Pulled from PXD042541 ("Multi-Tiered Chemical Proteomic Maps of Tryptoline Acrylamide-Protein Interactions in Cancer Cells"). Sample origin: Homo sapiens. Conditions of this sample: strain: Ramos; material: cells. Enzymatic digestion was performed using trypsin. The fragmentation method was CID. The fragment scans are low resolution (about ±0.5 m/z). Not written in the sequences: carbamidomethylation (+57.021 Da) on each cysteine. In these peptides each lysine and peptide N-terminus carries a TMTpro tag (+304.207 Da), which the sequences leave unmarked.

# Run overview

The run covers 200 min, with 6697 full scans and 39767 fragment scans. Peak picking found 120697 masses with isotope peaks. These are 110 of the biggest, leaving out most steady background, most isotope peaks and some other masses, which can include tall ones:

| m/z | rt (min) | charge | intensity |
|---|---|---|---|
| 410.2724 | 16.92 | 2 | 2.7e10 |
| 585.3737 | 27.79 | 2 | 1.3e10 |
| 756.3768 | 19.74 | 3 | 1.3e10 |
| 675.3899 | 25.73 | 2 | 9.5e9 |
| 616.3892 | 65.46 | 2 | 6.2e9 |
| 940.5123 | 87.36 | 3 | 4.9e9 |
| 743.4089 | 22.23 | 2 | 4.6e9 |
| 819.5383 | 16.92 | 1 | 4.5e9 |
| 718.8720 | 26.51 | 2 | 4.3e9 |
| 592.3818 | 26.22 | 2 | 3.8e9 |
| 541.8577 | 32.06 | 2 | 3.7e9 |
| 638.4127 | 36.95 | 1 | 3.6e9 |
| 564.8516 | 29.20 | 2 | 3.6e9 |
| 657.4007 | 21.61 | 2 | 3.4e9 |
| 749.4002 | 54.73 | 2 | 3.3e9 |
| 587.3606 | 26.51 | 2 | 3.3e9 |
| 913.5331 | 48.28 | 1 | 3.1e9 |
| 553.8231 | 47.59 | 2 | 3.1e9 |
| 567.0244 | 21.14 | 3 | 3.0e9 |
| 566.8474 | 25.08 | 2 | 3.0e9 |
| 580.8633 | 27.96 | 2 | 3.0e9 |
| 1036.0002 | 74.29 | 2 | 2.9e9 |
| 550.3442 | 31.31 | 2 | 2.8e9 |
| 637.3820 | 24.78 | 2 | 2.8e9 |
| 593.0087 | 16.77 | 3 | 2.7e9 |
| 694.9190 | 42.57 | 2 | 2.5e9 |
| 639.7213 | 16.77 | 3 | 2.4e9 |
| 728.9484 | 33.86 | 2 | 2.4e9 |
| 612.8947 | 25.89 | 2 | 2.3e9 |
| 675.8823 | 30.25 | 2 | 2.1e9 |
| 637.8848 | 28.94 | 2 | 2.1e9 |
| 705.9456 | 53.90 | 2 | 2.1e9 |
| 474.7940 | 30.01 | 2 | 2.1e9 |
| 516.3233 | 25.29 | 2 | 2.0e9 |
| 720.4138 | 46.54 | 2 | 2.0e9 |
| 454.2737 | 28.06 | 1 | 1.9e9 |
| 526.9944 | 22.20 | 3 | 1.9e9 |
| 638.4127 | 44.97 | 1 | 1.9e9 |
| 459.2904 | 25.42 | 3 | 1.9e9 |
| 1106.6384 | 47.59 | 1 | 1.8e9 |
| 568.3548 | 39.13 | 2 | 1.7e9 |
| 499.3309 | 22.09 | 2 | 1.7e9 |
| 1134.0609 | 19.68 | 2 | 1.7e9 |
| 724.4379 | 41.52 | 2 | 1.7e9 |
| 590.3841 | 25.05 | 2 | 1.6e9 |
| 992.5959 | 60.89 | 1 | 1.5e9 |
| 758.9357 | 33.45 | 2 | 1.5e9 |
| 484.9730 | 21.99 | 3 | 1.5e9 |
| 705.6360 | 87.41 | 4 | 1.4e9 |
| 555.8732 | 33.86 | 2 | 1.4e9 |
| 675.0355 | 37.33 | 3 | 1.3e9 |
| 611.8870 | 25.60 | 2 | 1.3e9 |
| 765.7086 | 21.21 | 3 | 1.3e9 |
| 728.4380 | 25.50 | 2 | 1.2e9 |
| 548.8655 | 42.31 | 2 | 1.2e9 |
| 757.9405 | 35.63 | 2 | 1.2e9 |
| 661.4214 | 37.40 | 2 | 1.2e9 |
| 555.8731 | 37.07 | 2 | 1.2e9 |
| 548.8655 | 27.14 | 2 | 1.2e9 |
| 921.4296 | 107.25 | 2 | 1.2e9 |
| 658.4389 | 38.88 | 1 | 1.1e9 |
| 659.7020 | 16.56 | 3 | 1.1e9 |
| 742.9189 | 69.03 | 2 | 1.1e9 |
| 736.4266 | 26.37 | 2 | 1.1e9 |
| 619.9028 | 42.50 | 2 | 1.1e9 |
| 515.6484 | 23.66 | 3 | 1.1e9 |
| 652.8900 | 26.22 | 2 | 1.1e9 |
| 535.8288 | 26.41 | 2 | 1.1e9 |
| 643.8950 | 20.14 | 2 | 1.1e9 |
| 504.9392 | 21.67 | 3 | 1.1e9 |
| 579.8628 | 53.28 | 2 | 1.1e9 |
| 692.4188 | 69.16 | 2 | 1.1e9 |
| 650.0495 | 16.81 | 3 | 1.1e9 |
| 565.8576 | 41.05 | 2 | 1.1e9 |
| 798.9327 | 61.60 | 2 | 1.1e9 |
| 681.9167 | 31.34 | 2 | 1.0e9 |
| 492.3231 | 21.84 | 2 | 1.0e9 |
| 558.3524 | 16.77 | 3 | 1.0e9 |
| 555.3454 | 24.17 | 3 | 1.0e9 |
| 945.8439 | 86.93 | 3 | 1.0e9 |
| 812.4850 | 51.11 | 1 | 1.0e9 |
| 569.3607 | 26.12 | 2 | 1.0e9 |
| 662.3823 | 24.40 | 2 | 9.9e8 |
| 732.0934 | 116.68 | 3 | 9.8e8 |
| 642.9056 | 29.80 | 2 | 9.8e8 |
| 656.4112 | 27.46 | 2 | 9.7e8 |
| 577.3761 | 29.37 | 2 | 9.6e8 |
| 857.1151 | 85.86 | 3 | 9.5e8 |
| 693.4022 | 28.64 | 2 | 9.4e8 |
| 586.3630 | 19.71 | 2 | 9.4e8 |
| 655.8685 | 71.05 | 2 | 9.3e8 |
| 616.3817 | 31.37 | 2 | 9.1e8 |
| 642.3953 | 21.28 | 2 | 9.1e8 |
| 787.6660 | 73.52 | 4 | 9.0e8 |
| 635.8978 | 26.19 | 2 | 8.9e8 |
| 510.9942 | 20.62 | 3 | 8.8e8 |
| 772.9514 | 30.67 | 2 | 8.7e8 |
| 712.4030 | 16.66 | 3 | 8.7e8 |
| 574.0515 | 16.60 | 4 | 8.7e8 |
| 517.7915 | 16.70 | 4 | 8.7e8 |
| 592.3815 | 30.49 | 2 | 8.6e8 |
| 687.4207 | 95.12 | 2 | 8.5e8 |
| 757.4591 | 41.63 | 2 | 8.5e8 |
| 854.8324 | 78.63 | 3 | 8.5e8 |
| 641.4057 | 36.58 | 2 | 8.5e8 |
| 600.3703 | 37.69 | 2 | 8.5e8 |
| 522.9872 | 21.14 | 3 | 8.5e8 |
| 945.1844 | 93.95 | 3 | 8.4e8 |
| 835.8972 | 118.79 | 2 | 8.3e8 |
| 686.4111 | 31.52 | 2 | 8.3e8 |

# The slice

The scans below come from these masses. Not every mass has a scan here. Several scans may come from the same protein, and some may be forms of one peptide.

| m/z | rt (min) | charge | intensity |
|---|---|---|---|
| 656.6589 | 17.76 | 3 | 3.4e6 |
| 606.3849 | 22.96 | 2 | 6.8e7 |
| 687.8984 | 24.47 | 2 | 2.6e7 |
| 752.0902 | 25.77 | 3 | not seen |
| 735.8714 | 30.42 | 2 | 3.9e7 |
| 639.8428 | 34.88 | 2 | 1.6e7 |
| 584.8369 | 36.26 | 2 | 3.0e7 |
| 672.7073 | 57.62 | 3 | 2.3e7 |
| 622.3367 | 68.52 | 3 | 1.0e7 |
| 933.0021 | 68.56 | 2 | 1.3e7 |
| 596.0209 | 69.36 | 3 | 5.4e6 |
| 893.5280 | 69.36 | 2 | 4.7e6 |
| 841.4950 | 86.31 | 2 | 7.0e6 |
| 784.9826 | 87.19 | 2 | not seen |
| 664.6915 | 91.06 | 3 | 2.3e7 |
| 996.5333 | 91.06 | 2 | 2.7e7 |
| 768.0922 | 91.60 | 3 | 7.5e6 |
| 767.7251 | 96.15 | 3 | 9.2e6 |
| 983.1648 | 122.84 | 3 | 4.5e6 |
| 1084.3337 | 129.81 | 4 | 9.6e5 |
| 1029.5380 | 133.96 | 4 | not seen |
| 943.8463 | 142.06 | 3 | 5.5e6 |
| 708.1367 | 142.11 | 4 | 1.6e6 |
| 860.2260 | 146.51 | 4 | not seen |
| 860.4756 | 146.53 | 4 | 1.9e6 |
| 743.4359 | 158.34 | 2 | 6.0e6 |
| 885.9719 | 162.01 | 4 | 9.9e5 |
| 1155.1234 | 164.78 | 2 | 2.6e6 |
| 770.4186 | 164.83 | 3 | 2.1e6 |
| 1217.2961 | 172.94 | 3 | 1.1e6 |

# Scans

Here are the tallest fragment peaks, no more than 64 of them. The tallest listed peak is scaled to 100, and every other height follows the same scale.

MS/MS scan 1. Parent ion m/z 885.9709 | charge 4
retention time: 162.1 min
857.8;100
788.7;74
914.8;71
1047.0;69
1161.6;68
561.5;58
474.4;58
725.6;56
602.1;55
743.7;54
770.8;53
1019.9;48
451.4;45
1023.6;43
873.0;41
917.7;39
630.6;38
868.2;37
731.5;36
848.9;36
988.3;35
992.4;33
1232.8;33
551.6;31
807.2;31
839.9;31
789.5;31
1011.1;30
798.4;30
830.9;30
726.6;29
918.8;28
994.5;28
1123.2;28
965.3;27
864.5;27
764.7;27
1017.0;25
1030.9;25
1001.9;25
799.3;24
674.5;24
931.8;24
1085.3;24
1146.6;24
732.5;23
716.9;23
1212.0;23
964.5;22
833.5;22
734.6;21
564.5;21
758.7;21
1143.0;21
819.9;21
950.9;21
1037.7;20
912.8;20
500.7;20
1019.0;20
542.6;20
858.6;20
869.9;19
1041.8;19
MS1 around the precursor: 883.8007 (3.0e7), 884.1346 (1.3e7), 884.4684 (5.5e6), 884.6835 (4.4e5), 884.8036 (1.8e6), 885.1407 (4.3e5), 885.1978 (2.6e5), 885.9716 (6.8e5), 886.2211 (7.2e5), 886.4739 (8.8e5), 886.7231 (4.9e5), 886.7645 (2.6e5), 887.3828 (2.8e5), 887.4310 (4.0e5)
Annotated peaks: 474.4 y4 | 561.5 y5 +S | 674.5 y6 +L | 731.5 y7 +G | 788.7 y8 +G | 917.7 y9 +E | 1232.8 y12 +TDV | 914.8 y18 2+ | 965.3 y19 2+ +T | 1047.0 y20 2+ +Y | 1212.0 y23 2+ +TND | 630.6 b3 +VLI | 743.7 b4 +I | 830.9 b5 +S | 931.8 b6 +T | 1019.9 b16 2+ | 789.5 y8 iso1 | 918.8 y9 iso1
Call: VLIISTSTTNDYTPQVSAITDVEGGLSDALR (prob. 99%)

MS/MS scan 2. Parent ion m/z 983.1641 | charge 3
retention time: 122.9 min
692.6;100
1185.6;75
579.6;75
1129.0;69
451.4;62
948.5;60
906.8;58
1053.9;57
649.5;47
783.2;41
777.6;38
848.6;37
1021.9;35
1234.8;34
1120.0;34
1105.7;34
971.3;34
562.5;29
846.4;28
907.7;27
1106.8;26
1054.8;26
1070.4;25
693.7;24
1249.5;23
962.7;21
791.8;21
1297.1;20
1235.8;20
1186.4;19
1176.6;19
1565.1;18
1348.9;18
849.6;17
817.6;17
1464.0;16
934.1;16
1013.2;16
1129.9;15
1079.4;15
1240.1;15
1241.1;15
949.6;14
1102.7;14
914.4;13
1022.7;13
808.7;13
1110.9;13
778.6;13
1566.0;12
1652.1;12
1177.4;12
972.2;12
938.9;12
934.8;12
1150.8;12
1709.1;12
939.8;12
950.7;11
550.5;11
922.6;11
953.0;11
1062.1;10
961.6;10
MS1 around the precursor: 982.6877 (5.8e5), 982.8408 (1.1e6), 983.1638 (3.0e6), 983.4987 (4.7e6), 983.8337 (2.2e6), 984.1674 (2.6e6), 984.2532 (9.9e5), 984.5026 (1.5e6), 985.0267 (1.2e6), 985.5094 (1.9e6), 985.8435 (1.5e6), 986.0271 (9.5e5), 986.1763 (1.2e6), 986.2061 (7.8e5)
Annotated peaks: 451.4 y1 +K | 579.6 y2 +Q | 692.6 y3 +L | 791.8 y4 +V | 906.8 y5 +D | 1053.9 y6 +F | 550.5 b2 +NM | 649.5 b3 +V | 777.6 b4 +Q | 848.6 b5 +A | 1105.7 b7 +EQ | 1234.8 b8 +E | 1348.9 b9 +N | 783.2 b11 2+ +DT | 1021.9 b15 2+ | 1079.4 b16 2+ +D | 1129.0 b17 2+ +V | 1249.5 b19 2+ +LQ | 562.5 y2-NH3 | 817.6 b12-H2O 2+ | 693.7 y3 iso1 | 778.6 b4 iso1 | 849.6 b5 iso1 | 907.7 y5 iso1 | 1054.8 y6 iso1 | 1106.8 b7 iso1 | 1235.8 b8 iso1
Call: NMVQAEQENDTSGWFDVLQK (prob. 99%)

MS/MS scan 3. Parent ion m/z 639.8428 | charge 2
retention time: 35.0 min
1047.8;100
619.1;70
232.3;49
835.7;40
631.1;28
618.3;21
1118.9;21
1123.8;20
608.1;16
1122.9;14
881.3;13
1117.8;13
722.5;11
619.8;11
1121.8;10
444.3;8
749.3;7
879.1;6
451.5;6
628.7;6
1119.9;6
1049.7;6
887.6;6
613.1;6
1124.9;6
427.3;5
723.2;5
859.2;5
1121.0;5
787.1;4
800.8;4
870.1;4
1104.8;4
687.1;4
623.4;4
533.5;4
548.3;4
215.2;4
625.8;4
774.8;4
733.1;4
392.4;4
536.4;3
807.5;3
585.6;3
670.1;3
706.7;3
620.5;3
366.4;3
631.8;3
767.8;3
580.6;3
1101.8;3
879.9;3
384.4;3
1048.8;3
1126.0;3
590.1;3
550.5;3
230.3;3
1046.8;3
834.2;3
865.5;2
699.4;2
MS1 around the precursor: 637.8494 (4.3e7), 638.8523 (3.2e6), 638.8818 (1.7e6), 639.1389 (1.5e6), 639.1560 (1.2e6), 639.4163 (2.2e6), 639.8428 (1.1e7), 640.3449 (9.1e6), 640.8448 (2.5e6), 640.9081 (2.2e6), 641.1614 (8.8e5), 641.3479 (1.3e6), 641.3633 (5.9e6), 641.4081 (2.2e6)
Annotated peaks: 232.3 y2 +GR | 444.3 y4 +PD | 887.6 y8 | 392.4 b1 +S | 536.4 b3 +SG | 722.5 b4 +W | 835.7 b5 +I | 1047.8 b7 +PD | 1104.8 b8 +G | 215.2 y2-NH3 | 427.3 y4-NH3 | 631.1 p-H2O 2+ | 1048.8 b7 iso1
Call: SSGWIPDGR (prob. 98%)

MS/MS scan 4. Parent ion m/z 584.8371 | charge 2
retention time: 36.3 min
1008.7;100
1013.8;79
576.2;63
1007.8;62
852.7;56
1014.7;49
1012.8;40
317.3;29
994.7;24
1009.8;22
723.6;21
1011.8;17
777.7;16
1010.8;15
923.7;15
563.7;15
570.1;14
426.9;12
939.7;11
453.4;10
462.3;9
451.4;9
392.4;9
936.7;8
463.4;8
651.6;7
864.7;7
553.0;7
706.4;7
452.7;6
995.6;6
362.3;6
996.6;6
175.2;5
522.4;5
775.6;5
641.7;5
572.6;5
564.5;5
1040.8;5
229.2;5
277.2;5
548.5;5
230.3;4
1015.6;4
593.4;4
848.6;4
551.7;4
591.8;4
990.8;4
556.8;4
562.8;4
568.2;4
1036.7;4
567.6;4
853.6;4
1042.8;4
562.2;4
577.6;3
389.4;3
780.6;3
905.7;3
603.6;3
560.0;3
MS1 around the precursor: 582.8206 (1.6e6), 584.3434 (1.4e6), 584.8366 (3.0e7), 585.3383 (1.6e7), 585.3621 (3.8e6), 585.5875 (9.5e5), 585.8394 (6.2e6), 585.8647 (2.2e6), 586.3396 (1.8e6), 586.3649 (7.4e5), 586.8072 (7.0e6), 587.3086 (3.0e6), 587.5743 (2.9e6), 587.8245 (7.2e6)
Annotated peaks: 175.2 y1 +R | 317.3 y3 +AA | 593.4 y5 +FE | 777.7 y7 +AL | 389.4 y7 2+ | 392.4 b1 +S | 723.6 b4 +ALF | 852.7 b5 +E | 923.7 b6 +A | 994.7 b7 +A | 229.2 y2-NH3 | 905.7 b6-H2O | 548.5 a3 | 576.2 p-H2O 2+ | 853.6 b5 iso1 | 995.6 b7 iso1
Call: SALFEAAR (prob. 99%)

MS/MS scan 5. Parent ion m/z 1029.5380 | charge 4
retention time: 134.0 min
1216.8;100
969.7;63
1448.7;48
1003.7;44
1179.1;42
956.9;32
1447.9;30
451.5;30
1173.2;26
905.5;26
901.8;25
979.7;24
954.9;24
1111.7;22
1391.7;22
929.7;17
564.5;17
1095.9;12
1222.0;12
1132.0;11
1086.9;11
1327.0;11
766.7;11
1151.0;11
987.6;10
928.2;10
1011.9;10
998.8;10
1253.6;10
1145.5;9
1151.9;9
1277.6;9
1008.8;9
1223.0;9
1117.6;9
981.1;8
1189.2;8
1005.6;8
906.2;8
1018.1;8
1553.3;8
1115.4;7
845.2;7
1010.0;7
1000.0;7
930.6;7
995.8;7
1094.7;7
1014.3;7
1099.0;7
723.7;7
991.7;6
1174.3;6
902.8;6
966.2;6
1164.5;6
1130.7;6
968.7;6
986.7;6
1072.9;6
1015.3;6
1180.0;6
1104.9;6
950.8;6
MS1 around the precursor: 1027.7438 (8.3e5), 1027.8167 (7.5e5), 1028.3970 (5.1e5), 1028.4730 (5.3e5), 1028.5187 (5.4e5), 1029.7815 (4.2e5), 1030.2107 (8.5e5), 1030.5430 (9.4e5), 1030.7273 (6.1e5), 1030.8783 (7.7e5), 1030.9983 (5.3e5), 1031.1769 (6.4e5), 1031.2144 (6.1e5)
Annotated peaks: 451.5 y1 +K | 564.5 y2 +I | 766.7 y4 +TT | 1222.0 y9 | 845.2 b9 2+ | 901.8 b10 2+ +I | 995.8 b12 2+ +ST | 1095.9 b14 2+ +SI | 1253.6 b17 2+ +GEE | 1447.9 b20 2+ +FEL | 1086.9 b14-H2O 2+ | 1011.9 y7 or y16-NH3 2+ | 1327.0 b18 2+ or b6 | 1223.0 y9 iso1
Call: SEEKDECAMISTSIGEEFELPISSATTIK (prob. 90%)

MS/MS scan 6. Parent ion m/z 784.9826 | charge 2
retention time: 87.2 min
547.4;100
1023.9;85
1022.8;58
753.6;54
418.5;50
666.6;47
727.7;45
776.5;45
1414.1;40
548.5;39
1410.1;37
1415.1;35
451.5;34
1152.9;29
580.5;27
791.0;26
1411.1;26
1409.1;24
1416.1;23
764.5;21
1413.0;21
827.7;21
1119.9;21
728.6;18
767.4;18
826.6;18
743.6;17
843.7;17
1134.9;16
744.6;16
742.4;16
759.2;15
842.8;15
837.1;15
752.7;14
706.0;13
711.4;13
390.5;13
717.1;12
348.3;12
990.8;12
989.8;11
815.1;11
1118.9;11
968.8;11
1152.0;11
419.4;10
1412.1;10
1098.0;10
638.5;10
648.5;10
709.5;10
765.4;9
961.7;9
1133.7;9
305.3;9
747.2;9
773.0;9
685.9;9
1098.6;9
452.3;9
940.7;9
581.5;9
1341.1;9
Annotated peaks: 451.5 y1 +K | 580.5 y2 +E | 727.7 y3 +F | 826.6 y4 +V | 1022.8 y6 +PV | 1152.0 y7 +E | 418.5 b1 +L | 547.4 b2 +E | 743.6 b4 +PV | 842.8 b5 +V | 989.8 b6 +F | 1118.9 b7 +E | 390.5 a1 | 961.7 a6 | 776.5 p-H2O 2+ | 419.4 b1 iso1 | 452.3 y1 iso1 | 548.5 b2 iso1 | 581.5 y2 iso1 | 728.6 y3 iso1
Call: LEPVVFEK (prob. 99%)

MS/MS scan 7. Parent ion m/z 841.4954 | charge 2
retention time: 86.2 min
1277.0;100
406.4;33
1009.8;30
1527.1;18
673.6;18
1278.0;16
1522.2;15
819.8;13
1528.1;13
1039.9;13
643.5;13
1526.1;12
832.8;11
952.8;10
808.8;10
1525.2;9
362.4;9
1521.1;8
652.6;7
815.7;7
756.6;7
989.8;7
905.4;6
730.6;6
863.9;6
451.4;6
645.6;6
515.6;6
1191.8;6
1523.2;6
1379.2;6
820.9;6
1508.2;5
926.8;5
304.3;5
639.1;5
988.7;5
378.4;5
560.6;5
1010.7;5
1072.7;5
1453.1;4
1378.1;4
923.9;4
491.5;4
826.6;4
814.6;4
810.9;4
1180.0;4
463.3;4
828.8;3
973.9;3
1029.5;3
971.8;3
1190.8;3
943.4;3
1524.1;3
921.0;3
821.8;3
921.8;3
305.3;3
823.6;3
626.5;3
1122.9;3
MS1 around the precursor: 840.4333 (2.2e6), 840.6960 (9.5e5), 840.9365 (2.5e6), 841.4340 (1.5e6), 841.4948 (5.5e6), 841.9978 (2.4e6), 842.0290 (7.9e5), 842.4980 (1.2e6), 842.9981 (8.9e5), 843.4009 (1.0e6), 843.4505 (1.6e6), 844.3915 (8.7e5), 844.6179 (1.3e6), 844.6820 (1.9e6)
Annotated peaks: 304.3 y2 +ER | 643.5 y5 +PLE | 756.6 y6 +L | 952.8 y8 +PV | 1009.8 y9 +G | 1122.9 y10 +I | 1277.0 y12 +PG | 639.1 y12 2+ | 406.4 b1 +T | 560.6 b3 +PG | 673.6 b4 +I | 730.6 b5 +G | 926.8 b7 +PV | 1039.9 b8 +L | 626.5 y5-NH3 | 378.4 a1 | 645.6 a4 | 832.8 p-H2O 2+ | 1010.7 y9 iso1 | 1278.0 y12 iso1
Call: TPGIGPVLPLEER (prob. 99%)

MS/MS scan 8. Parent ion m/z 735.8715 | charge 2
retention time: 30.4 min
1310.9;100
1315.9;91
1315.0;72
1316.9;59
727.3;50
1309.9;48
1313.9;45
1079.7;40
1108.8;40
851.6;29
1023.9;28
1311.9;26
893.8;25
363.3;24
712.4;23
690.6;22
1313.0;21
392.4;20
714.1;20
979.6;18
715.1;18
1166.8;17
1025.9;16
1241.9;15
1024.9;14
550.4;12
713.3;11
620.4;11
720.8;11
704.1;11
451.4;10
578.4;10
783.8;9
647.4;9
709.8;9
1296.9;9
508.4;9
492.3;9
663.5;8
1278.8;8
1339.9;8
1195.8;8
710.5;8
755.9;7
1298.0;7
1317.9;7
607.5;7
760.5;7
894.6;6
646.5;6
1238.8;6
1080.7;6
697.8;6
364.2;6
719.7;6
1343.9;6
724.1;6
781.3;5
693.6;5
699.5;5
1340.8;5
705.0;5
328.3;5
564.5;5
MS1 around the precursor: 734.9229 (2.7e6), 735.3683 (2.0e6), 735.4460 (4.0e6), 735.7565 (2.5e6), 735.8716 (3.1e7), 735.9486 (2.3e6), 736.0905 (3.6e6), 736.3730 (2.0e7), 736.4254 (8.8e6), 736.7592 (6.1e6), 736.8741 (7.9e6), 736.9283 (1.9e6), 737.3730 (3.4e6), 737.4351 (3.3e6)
Annotated peaks: 363.3 y3 +STR | 492.3 y4 +E | 620.4 y5 +Q | 1079.7 y8 +WCI | 392.4 b1 +S | 578.4 b2 +W | 851.6 b4 +CI | 979.6 b5 +Q | 1108.8 b6 +E | 1195.8 b7 +S | 1296.9 b8 +T | 1278.8 b8-H2O | 550.4 a2 | 710.5 a3 | 727.3 p-H2O 2+ | 364.2 y3 iso1 | 1298.0 b8 iso1
Call: SWCIQESTR (prob. 99%)

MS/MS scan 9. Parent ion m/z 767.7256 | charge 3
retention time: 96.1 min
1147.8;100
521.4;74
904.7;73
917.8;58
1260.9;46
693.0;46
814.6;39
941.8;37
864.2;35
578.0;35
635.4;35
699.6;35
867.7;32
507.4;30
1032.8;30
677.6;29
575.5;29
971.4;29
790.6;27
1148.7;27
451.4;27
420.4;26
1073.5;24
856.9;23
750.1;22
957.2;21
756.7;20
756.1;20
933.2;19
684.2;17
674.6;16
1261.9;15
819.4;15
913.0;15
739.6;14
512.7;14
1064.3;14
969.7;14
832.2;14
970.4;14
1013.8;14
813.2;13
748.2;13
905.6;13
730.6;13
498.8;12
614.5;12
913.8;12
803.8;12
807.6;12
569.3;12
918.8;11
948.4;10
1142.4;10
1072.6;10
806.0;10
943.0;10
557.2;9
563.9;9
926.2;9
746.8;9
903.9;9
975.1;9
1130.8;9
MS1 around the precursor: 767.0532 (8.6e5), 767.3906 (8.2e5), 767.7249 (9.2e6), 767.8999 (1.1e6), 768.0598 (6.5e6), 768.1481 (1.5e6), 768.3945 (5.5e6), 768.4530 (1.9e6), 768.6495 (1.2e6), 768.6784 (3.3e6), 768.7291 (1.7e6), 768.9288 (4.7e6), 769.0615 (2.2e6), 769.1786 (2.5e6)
Annotated peaks: 575.5 y4 | 674.6 y5 +V | 803.8 y6 +E | 917.8 y7 +N | 1032.8 y8 +D | 1147.8 y9 +D | 1260.9 y10 +L | 699.6 y11 2+ +H | 756.7 y12 2+ +N | 813.2 y13 2+ +L | 941.8 y15 2+ +WA | 420.4 b1 +D | 677.6 b3 +WA | 790.6 b4 +L | 904.7 b5 +N | 521.4 b6 2+ +H | 578.0 b7 2+ +L | 635.4 b8 2+ +D | 693.0 b9 2+ +D | 750.1 b10 2+ +N | 814.6 b11 2+ +E | 864.2 b12 2+ +V | 957.2 b13 2+ +W | 1064.3 b15 2+ +IT | 1013.8 b14 2+ or a6 | 905.6 b5 iso1 | 918.8 y7 iso1 | 1148.7 y9 iso1 | 1261.9 y10 iso1
Call: DWALNHLDDNEVWITR (prob. 99%)

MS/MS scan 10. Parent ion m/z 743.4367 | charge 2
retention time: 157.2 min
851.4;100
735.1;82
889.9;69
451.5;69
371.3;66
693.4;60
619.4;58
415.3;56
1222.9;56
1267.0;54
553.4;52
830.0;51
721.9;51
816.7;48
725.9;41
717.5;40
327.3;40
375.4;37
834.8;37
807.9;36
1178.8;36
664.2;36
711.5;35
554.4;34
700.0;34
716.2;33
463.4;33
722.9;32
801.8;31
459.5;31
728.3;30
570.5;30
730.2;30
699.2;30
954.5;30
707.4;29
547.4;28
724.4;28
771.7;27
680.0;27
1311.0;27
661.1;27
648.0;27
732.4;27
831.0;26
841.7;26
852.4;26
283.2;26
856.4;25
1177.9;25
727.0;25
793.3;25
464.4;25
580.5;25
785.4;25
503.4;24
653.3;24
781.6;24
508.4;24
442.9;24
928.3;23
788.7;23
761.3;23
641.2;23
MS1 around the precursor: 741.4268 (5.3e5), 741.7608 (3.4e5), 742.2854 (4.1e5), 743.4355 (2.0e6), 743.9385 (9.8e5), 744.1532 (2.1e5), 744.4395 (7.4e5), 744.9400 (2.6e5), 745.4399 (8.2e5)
Annotated peaks: no ion series assigned
Call: unassigned

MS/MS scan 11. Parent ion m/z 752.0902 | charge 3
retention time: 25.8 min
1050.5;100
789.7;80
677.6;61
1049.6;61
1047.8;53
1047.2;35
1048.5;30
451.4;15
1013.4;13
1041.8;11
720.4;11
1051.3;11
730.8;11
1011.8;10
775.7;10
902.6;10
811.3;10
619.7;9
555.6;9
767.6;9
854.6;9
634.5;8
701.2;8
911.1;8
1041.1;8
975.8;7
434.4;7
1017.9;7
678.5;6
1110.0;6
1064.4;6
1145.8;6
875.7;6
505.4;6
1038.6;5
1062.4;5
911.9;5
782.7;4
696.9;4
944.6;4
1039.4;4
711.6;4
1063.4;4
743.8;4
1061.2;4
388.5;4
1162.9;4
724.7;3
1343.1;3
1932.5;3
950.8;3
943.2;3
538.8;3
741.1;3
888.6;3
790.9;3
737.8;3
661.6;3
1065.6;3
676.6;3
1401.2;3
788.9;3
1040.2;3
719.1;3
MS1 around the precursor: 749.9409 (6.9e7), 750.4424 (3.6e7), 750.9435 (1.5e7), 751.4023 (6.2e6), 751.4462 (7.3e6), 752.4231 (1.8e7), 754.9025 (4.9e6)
Annotated peaks: 451.4 y1 +K | 677.6 y3 +PE | 1110.0 y4 +K | 555.6 y4 2+ | 619.7 y5 2+ +Q | 1401.2 y6 +Y | 701.2 y6 2+ | 782.7 y7 2+ +Y | 811.3 y8 2+ +G | 875.7 y9 2+ +E | 911.1 y10 2+ +A | 505.4 b2 +EA | 634.5 b3 +E | 854.6 b5 +GY | 1145.8 b7 +YQ | 789.7 b8 2+ +K | 678.5 y3 iso1
Call: EAEGYYQKPEK (prob. 99%)

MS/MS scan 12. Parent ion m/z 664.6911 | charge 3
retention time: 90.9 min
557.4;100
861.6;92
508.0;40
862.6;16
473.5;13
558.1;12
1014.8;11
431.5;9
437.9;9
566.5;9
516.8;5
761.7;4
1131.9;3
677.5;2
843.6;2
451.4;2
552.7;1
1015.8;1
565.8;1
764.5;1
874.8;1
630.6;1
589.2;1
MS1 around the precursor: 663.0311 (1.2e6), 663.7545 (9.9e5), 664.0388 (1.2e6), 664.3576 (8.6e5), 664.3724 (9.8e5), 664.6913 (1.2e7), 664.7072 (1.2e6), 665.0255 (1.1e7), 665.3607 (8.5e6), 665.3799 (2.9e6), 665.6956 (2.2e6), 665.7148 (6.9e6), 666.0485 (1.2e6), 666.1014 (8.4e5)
Annotated peaks: 677.5 y7 | 764.5 y8 +S | 861.6 y9 +P | 431.5 y9 2+ | 761.7 b4 | 437.9 b5 2+ +L | 473.5 b6 2+ +A | 1131.9 b8 +SV | 566.5 b8 2+ | 1014.8 b7-H2O | 557.4 b8-H2O 2+ | 862.6 y9 iso1 | 1015.8 b7-H2O iso1
Call: DLDLLASVPSPSSSGSR (prob. 90%)

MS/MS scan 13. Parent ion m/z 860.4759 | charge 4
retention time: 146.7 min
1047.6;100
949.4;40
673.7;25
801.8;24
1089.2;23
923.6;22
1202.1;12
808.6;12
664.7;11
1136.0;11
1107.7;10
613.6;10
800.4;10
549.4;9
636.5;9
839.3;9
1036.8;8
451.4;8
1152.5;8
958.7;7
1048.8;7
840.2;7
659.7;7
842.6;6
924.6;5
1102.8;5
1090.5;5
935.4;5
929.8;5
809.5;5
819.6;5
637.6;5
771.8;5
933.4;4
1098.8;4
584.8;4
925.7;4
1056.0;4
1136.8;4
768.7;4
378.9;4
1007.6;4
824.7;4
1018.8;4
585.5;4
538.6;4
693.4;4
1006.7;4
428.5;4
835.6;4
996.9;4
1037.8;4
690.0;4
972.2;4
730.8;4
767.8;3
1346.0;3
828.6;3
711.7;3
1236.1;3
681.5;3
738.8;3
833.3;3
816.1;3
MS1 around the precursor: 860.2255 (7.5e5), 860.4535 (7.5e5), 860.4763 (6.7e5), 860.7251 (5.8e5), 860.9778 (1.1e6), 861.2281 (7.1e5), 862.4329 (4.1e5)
Annotated peaks: 549.4 y4 | 636.5 y5 +S | 693.4 y6 +G | 808.6 y7 +N(+0.98) | 923.6 y8 +D | 1036.8 y9 +L | 1346.0 y12 +PLV | 673.7 y12 2+ | 1136.0 y22 2+ | 1236.1 y24 2+ +EA | 659.7 b4 | 613.6 b10 2+ | 949.4 b17 2+ | 1047.6 b19 2+ +PV | 1152.5 b21 2+ +PL | 1202.1 b22 2+ +V | 637.6 y5 iso1 | 809.5 y7 iso1 | 924.6 y8 iso1 | 1037.8 y9 iso1
Call: AAPDPVLEAGPVAHGPLPVPLVLDN(+0.98)GSFQVR picked at isotope +1 (prob. 30%); else other (prob. 70%)

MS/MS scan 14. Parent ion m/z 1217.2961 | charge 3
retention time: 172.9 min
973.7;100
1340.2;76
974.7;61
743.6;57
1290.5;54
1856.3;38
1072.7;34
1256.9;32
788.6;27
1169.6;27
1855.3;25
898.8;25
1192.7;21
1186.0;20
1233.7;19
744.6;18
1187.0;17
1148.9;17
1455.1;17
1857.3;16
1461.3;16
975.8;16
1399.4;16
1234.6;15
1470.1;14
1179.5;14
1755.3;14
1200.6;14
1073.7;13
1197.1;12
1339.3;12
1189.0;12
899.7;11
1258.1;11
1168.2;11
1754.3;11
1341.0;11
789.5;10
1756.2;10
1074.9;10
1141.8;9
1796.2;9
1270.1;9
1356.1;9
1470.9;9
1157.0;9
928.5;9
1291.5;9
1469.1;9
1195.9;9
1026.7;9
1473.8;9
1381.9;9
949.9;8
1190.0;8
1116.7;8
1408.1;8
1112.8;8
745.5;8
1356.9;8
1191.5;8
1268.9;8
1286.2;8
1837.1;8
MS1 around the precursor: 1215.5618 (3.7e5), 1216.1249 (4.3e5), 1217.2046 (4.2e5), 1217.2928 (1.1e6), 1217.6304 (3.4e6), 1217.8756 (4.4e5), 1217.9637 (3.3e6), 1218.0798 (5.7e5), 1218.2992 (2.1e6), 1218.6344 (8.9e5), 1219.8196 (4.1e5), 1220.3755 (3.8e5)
Annotated peaks: 788.6 y7 | 973.7 y9 +GQ | 1072.7 y10 +V | 1186.0 y11 +L | 1256.9 y12 +A | 1356.1 y13 +V | 1455.1 y14 +V | 1796.2 y17 +PDE | 898.8 y17 2+ | 743.6 b4 | 1026.7 b6 +PW | 1268.9 b8 +NQ | 1469.1 b10 +AE | 1754.3 b13 +GDL | 1855.3 b14 +T | 1339.3 b22 2+ | 1837.1 b14-H2O | 1189.0 b19-H2O 2+ | 744.6 b4 iso1 | 789.5 y7 iso1 | 974.7 y9 iso1 | 1073.7 y10 iso1 | 1187.0 y11 iso1 | 1258.1 y12 iso1 | 1356.9 y13 iso1 | 1755.3 b13 iso1
Call: VEPIPWNQAEGDLTPDEVVALVGQGLQEGER (prob. 90%)

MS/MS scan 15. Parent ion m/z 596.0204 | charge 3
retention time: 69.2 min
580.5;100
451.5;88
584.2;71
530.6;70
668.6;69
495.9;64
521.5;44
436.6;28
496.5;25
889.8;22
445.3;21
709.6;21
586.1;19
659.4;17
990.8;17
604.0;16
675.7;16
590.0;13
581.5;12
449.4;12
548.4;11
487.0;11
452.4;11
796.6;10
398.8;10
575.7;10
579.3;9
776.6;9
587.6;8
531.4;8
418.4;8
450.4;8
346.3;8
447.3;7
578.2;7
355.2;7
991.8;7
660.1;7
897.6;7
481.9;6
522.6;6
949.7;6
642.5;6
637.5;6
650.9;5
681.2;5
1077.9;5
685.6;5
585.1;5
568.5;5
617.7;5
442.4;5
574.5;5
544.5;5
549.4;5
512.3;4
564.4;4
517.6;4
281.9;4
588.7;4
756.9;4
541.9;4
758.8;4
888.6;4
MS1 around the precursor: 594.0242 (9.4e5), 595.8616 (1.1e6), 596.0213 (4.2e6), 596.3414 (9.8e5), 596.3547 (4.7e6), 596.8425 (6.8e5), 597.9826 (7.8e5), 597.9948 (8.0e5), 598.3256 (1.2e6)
Annotated peaks: 451.5 y1 +K | 580.5 y2 +E | 709.6 y3 +E | 796.6 y4 +S | 398.8 y4 2+ | 897.6 y5 +T | 449.4 y5 2+ | 418.4 b1 +L | 675.7 b4 +LGS | 776.6 b5 +T | 889.8 b6 +L | 445.3 b6 2+ | 990.8 b7 +T | 495.9 b7 2+ | 1077.9 b8 +S | 604.0 b9 2+ +E | 668.6 b10 2+ +E | 436.6 b6-H2O 2+ | 487.0 b7-H2O 2+ | 530.6 b8-H2O 2+ | 452.4 y1 iso1 | 581.5 y2 iso1 | 991.8 b7 iso1
Call: LLGSTLTSEEK (prob. 99%)

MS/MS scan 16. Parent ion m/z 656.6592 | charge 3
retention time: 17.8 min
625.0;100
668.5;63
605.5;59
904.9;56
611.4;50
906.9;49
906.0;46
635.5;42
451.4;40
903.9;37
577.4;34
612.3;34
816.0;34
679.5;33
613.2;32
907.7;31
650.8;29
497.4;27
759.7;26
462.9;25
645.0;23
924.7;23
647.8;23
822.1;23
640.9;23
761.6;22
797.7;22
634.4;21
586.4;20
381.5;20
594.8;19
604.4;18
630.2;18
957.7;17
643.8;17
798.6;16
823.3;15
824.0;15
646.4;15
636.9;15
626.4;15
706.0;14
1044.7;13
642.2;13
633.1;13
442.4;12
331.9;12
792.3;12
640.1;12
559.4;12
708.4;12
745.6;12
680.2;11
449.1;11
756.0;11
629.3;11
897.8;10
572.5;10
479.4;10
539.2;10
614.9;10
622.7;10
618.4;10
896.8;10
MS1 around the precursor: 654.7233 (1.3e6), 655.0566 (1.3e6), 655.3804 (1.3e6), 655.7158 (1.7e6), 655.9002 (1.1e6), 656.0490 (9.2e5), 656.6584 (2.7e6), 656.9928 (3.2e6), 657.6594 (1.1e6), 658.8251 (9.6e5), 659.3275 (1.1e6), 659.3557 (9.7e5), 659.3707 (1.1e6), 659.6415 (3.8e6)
Annotated peaks: 451.4 y1 +K | 611.4 y2 +C | 668.5 y3 +G | 797.7 y4 +E | 957.7 y5 +C | 479.4 y5 2+ | 1044.7 y6 +S | 604.4 y7 2+ +Y | 442.4 b1 +H | 605.5 b2 +Y | 331.9 b3 2+ +G | 761.6 b4 +V | 381.5 b4 2+ | 924.7 b5 +Y | 462.9 b5 2+ | 586.4 b7 2+ +SC | 679.5 b9 2+ +EG | 759.7 b10 2+ +C | 497.4 b6-H2O 2+ | 577.4 a2 or b7-H2O 2+
Call: HYGVYSCEGCK (prob. 99%)

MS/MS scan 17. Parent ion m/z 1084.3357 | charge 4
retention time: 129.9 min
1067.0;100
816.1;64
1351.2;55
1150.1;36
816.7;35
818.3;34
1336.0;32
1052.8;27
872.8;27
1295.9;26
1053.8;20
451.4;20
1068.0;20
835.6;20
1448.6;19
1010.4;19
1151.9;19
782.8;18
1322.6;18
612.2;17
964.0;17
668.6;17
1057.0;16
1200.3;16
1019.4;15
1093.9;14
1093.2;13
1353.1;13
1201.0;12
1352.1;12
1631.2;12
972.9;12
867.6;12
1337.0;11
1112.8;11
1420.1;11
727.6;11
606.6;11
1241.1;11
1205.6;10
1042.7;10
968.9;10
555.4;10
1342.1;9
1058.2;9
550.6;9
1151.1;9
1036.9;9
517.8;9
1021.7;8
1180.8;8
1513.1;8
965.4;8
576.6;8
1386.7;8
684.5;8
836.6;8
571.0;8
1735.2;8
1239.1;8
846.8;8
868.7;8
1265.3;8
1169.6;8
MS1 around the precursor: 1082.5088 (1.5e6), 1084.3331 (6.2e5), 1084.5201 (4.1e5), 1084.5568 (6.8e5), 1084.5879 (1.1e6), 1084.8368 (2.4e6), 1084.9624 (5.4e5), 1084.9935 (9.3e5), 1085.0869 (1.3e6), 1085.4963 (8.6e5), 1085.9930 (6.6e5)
Annotated peaks: 451.4 y1 +K | 550.6 y2 +V | 1112.8 y7 | 1631.2 y12 | 816.1 y12 2+ | 872.8 y13 2+ +L | 972.9 y15 2+ +SL | 1093.2 y18 2+ +PGS | 1150.1 y19 2+ +I | 1200.3 y20 2+ +T | 1322.6 y22 2+ +DE | 1351.2 y23 2+ +G | 1386.7 y24 2+ +A | 1052.8 b6 | 1151.9 b7 +V | 1336.0 b9 +AI | 782.8 b11 2+ +DL | 818.3 b12 2+ +A | 846.8 b13 2+ +G | 1353.1 b23 2+ | 1342.1 y23-H2O 2+ | 835.6 b4-NH3 | 1067.0 b17-H2O 2+ | 836.6 b4-NH3 iso1 | 1053.8 b6 iso1 | 1337.0 b9 iso1
Call: YQQQTVVAIDLAGDETIPGSSLLPGHVQAYQEAVK (prob. 90%)

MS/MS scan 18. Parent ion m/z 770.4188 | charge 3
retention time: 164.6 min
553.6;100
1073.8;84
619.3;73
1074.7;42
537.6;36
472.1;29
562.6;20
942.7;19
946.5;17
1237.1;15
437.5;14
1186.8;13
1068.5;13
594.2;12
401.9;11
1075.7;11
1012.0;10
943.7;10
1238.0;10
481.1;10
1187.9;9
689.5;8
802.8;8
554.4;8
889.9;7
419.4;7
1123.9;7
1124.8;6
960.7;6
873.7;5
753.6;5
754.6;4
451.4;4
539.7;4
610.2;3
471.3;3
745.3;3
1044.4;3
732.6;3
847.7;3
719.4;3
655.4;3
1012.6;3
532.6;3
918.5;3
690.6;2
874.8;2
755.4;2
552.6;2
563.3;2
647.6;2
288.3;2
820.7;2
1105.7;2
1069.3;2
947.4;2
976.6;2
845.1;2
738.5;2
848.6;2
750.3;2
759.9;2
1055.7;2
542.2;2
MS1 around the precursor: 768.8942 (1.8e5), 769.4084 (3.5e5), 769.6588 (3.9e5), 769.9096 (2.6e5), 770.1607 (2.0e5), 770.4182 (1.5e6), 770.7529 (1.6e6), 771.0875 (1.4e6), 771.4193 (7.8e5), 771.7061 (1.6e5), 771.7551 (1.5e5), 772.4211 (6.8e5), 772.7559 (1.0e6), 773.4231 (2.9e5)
Annotated peaks: 288.3 y2 +LR | 419.4 y3 +M | 532.6 y4 +L | 732.6 y6 +EA | 847.7 y7 +D | 976.6 y8 +E | 1073.8 y9 +P | 537.6 y9 2+ | 1186.8 y10 +I | 594.2 y10 2+ | 689.5 b4 | 802.8 b5 +L | 401.9 b5 2+ | 873.7 b6 +A | 437.5 b6 2+ | 960.7 b7 +S | 481.1 b7 2+ | 1123.9 b8 +Y | 562.6 b8 2+ | 1237.1 b9 +I | 619.3 b9 2+ | 1012.0 b16 2+ | 1068.5 b17 2+ +L | 942.7 b7-H2O | 1105.7 b8-H2O | 690.6 b4 iso1 | 848.6 y7 iso1 | 874.8 b6 iso1 | 943.7 b7-H2O iso1 | 1074.7 y9 iso1 | 1187.9 y10 iso1 | 1238.0 b9 iso1
Call: VGDLLASYIPEDEALMLR (prob. 99%)

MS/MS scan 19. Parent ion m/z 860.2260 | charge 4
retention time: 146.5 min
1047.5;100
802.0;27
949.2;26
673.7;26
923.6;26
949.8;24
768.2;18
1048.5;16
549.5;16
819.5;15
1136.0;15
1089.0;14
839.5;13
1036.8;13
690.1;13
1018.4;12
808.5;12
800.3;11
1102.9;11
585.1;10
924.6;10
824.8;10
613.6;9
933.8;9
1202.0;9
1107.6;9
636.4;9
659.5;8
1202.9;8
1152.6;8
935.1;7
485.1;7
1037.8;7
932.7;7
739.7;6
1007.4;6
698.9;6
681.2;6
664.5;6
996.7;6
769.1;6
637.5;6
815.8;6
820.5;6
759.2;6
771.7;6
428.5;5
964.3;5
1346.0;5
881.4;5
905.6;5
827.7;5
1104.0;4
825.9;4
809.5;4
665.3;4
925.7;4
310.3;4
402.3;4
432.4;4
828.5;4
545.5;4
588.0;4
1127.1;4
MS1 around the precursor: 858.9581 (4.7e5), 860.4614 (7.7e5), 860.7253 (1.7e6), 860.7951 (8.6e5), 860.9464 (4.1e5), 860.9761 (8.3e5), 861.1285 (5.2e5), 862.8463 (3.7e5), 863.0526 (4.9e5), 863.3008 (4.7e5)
Annotated peaks: 402.3 y3 +QVR | 549.5 y4 +F | 636.4 y5 +S | 808.5 y7 +N(+0.98)G | 923.6 y8 +D | 1036.8 y9 +L | 1346.0 y12 +PLV | 673.7 y12 2+ | 771.7 y14 2+ +PV | 1136.0 y22 2+ | 659.5 b4 | 585.1 b9 2+ | 613.6 b10 2+ +G | 949.2 b17 2+ | 1047.5 b19 2+ +PV | 1202.0 b22 2+ +PLV | 905.6 y8-H2O | 827.7 a6 | 809.5 y7 iso1 | 924.6 y8 iso1 | 1037.8 y9 iso1
Call: AAPDPVLEAGPVAHGPLPVPLVLDN(+0.98)GSFQVR (prob. 75%); else other (prob. 25%)

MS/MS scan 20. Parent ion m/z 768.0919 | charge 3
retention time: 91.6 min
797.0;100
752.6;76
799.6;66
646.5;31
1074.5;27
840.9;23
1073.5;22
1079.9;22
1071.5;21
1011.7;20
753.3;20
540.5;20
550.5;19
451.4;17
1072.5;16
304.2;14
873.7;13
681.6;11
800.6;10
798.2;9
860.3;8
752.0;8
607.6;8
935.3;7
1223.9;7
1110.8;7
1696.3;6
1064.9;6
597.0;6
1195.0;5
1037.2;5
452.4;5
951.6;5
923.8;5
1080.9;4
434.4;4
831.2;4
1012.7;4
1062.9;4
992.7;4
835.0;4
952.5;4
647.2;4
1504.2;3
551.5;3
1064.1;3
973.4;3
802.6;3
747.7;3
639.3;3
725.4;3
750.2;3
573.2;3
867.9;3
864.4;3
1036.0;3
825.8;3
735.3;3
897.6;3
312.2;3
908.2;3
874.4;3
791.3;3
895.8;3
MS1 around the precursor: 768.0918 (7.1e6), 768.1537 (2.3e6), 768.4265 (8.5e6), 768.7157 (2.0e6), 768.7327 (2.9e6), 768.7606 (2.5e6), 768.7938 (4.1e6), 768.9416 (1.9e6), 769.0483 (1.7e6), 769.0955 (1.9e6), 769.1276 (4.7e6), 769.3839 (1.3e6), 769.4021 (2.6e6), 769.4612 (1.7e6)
Annotated peaks: 607.6 y2 +KR | 304.2 y2 2+ | 1079.9 y6 | 597.0 y7 2+ +I | 646.5 y8 2+ +V | 1504.2 y10 +PD | 752.6 y10 2+ | 935.3 y13 2+ +SYD | 434.4 b1 +E | 799.6 b4 +SYD | 1011.7 b6 +PD | 1110.8 b7 +V | 1223.9 b8 +I | 791.3 b11 2+ +PLF | 1064.9 b13 2+ +DK | 1062.9 y6-NH3 | 540.5 y6 2+ or y11 3+ | 800.6 b4 iso1 | 1012.7 b6 iso1 | 1080.9 y6 iso1
Call: ESYDPDVIPLFDKR (prob. 99%)

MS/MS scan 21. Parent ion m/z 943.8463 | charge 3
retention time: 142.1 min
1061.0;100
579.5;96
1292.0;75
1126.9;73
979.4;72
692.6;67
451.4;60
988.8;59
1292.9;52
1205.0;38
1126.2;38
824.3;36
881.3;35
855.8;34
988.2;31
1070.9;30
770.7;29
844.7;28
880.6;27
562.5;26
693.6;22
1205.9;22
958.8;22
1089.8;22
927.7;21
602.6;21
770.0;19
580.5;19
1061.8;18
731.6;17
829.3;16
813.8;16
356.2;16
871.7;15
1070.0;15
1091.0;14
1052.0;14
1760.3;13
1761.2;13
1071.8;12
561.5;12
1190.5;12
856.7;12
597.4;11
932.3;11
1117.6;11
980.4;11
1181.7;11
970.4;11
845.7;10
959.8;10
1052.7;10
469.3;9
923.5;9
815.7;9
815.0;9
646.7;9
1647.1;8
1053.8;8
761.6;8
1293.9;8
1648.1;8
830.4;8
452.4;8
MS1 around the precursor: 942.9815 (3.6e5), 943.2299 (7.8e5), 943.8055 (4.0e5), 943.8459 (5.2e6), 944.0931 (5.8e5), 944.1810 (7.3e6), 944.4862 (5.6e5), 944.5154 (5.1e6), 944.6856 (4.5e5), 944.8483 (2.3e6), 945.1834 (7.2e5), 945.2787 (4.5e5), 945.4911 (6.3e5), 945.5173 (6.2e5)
Annotated peaks: 451.4 y1 +K | 579.5 y2 +Q | 692.6 y3 +I | 855.8 y4 +Y | 1070.9 y6 +QS | 770.0 y10 2+ | 813.8 y11 2+ +S | 602.6 b3 +ALI | 731.6 b4 +E | 844.7 b5 +L | 958.8 b6 +N | 1089.8 b7 +M | 1205.0 b8 +D | 1292.0 b9 +S | 646.7 b9 2+ | 1647.1 b12 +PEE | 824.3 b12 2+ | 1760.3 b13 +L | 880.6 b13 2+ | 988.2 b15 2+ +QS | 1070.0 b16 2+ +Y | 1126.2 b17 2+ +I | 1190.5 b18 2+ +Q | 561.5 y2-H2O | 562.5 y2-NH3 | 927.7 y13-H2O 2+ | 979.4 b15-H2O 2+ | 452.4 y1 iso1 | 580.5 y2 iso1 | 693.6 y3 iso1 | 845.7 b5 iso1 | 856.7 y4 iso1 | 959.8 b6 iso1 | 1091.0 b7 iso1 | 1205.9 b8 iso1 | 1292.9 b9 iso1 | 1648.1 b12 iso1 | 1761.2 b13 iso1
Call: ALIELNMDSPEELQSYIQK (prob. 99%)

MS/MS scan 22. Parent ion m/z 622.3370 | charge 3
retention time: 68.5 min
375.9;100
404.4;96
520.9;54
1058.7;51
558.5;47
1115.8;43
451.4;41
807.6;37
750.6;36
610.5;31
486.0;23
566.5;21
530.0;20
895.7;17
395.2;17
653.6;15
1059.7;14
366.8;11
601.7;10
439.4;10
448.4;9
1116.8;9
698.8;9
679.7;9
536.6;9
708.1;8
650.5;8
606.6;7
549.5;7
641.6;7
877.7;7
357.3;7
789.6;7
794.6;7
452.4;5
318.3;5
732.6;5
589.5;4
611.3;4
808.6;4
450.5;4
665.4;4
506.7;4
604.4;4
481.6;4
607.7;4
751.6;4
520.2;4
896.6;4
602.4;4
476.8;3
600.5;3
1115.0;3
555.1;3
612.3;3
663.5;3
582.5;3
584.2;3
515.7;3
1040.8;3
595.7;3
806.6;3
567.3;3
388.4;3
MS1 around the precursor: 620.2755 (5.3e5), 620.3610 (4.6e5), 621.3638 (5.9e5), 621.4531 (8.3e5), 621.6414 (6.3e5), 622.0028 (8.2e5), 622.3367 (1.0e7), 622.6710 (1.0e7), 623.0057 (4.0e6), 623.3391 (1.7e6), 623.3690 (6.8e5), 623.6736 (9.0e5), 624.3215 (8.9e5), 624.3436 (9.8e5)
Annotated peaks: 451.4 y1 +K | 653.6 y3 +SD | 750.6 y4 +P | 375.9 y4 2+ | 807.6 y5 +G | 404.4 y5 2+ | 486.0 y6 2+ +Y | 536.6 y7 2+ +T | 679.7 b3 +NFL | 794.6 b4 +D | 895.7 b5 +T | 448.4 b5 2+ | 1058.7 b6 +Y | 530.0 b6 2+ | 1115.8 b7 +G | 558.5 b7 2+ | 708.1 b10 2+ +PSD | 732.6 y4-H2O | 439.4 b5-H2O 2+ | 520.9 b6-H2O 2+ | 566.5 y2 or b2 | 650.5 y9 2+ or b9 2+ | 452.4 y1 iso1 | 751.6 y4 iso1 | 808.6 y5 iso1 | 896.6 b5 iso1 | 1059.7 b6 iso1 | 1116.8 b7 iso1
Call: NFLDTYGPSDK (prob. 99%)

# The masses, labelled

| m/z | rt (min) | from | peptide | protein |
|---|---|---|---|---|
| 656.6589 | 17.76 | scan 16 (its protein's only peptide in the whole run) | HYGVYSCEGCK | RXRB (or a close relative) (rests on one peptide) |
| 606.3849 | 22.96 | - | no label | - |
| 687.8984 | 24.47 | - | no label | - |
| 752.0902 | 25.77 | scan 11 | EAEGYYQKPEK | TMEM131L |
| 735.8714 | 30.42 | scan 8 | SWCIQESTR | TMEM131L |
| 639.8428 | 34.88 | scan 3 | SSGWIPDGR | SCNM1 |
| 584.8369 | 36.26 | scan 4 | SALFEAAR | HTT |
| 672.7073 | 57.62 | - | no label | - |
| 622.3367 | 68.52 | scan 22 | NFLDTYGPSDK | TMEM131L |
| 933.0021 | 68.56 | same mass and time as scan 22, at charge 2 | NFLDTYGPSDK | TMEM131L |
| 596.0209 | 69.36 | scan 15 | LLGSTLTSEEK | ACTR5 |
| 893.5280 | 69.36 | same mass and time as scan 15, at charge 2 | LLGSTLTSEEK | ACTR5 |
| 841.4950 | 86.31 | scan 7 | TPGIGPVLPLEER | FGD4 |
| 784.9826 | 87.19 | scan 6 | LEPVVFEK | SMAP2 |
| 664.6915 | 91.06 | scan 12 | DLDLLASVPSPSSSGSR | SMAP2 |
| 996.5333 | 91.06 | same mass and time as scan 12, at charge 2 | DLDLLASVPSPSSSGSR | SMAP2 |
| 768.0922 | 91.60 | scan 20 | ESYDPDVIPLFDKR | BOD1L1 |
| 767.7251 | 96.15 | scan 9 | DWALNHLDDNEVWITR | ACTR5 |
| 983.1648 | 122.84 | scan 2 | NMVQAEQENDTSGWFDVLQK | HTT |
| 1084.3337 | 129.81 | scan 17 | YQQQTVVAIDLAGDETIPGSSLLPGHVQAYQEAVK | ADA |
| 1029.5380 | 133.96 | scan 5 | SEEKDECAMISTSIGEEFELPISSATTIK | BOD1L1 |
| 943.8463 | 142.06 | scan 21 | ALIELNMDSPEELQSYIQK | ACTR5 |
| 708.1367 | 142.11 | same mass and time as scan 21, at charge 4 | ALIELNMDSPEELQSYIQK | ACTR5 |
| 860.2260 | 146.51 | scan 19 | AAPDPVLEAGPVAHGPLPVPLVLDN(+0.98)GSFQVR (uncertain) | ACTR5, if the peptide is right |
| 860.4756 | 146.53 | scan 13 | AAPDPVLEAGPVAHGPLPVPLVLDN(+0.98)GSFQVR picked at isotope +1 (only a guess) | ACTR5, if the peptide is right |
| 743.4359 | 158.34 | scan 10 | no label | - |
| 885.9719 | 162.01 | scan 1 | VLIISTSTTNDYTPQVSAITDVEGGLSDALR | BOD1L1 |
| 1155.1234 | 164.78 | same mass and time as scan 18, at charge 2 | VGDLLASYIPEDEALMLR | SCNM1 |
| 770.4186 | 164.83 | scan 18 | VGDLLASYIPEDEALMLR | SCNM1 |
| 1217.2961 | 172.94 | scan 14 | VEPIPWNQAEGDLTPDEVVALVGQGLQEGER | ADA |

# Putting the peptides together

- Scans 1, 5 and 20: 3 peptides of Biorientation of chromosomes in cell division protein 1-like 1 (BOD1L1, Q8NFC6). These scans cover residues 1294-1307, 2070-2100 and 2135-2163 of its 3051 residues.
- Scans 2 and 4: 2 peptides of Huntingtin (HTT, P42858). These scans cover residues 1377-1396 and 2162-2169 of its 3142 residues.
- Scans 3 and 18: 2 peptides of Sodium channel modifier 1 (SCNM1, Q9BWG6). These scans cover residues 21-38 and 198-206 of its 230 residues.
- Scans 6 and 12: 2 peptides of Stromal membrane-associated protein 2 (SMAP2, Q8WU79). These scans cover residues 153-160 and 210-226 of its 429 residues.
- Scans 8, 11 and 22: 3 peptides of Transmembrane protein 131-like (TMEM131L, A2VDJ0). These scans cover residues 934-944, 1257-1265 and 1284-1294 of its 1609 residues.
- Scans 9, 15 and 21: 3 peptides of Actin-related protein 5 (ACTR5, Q9H9F9). These scans cover residues 284-294, 345-363 and 539-554 of its 607 residues. Scans 13 and 19 may belong here too.
- Scans 14 and 17: 2 peptides of Adenosine deaminase (ADA, P00813). These scans cover residues 112-142 and 172-206 of its 363 residues.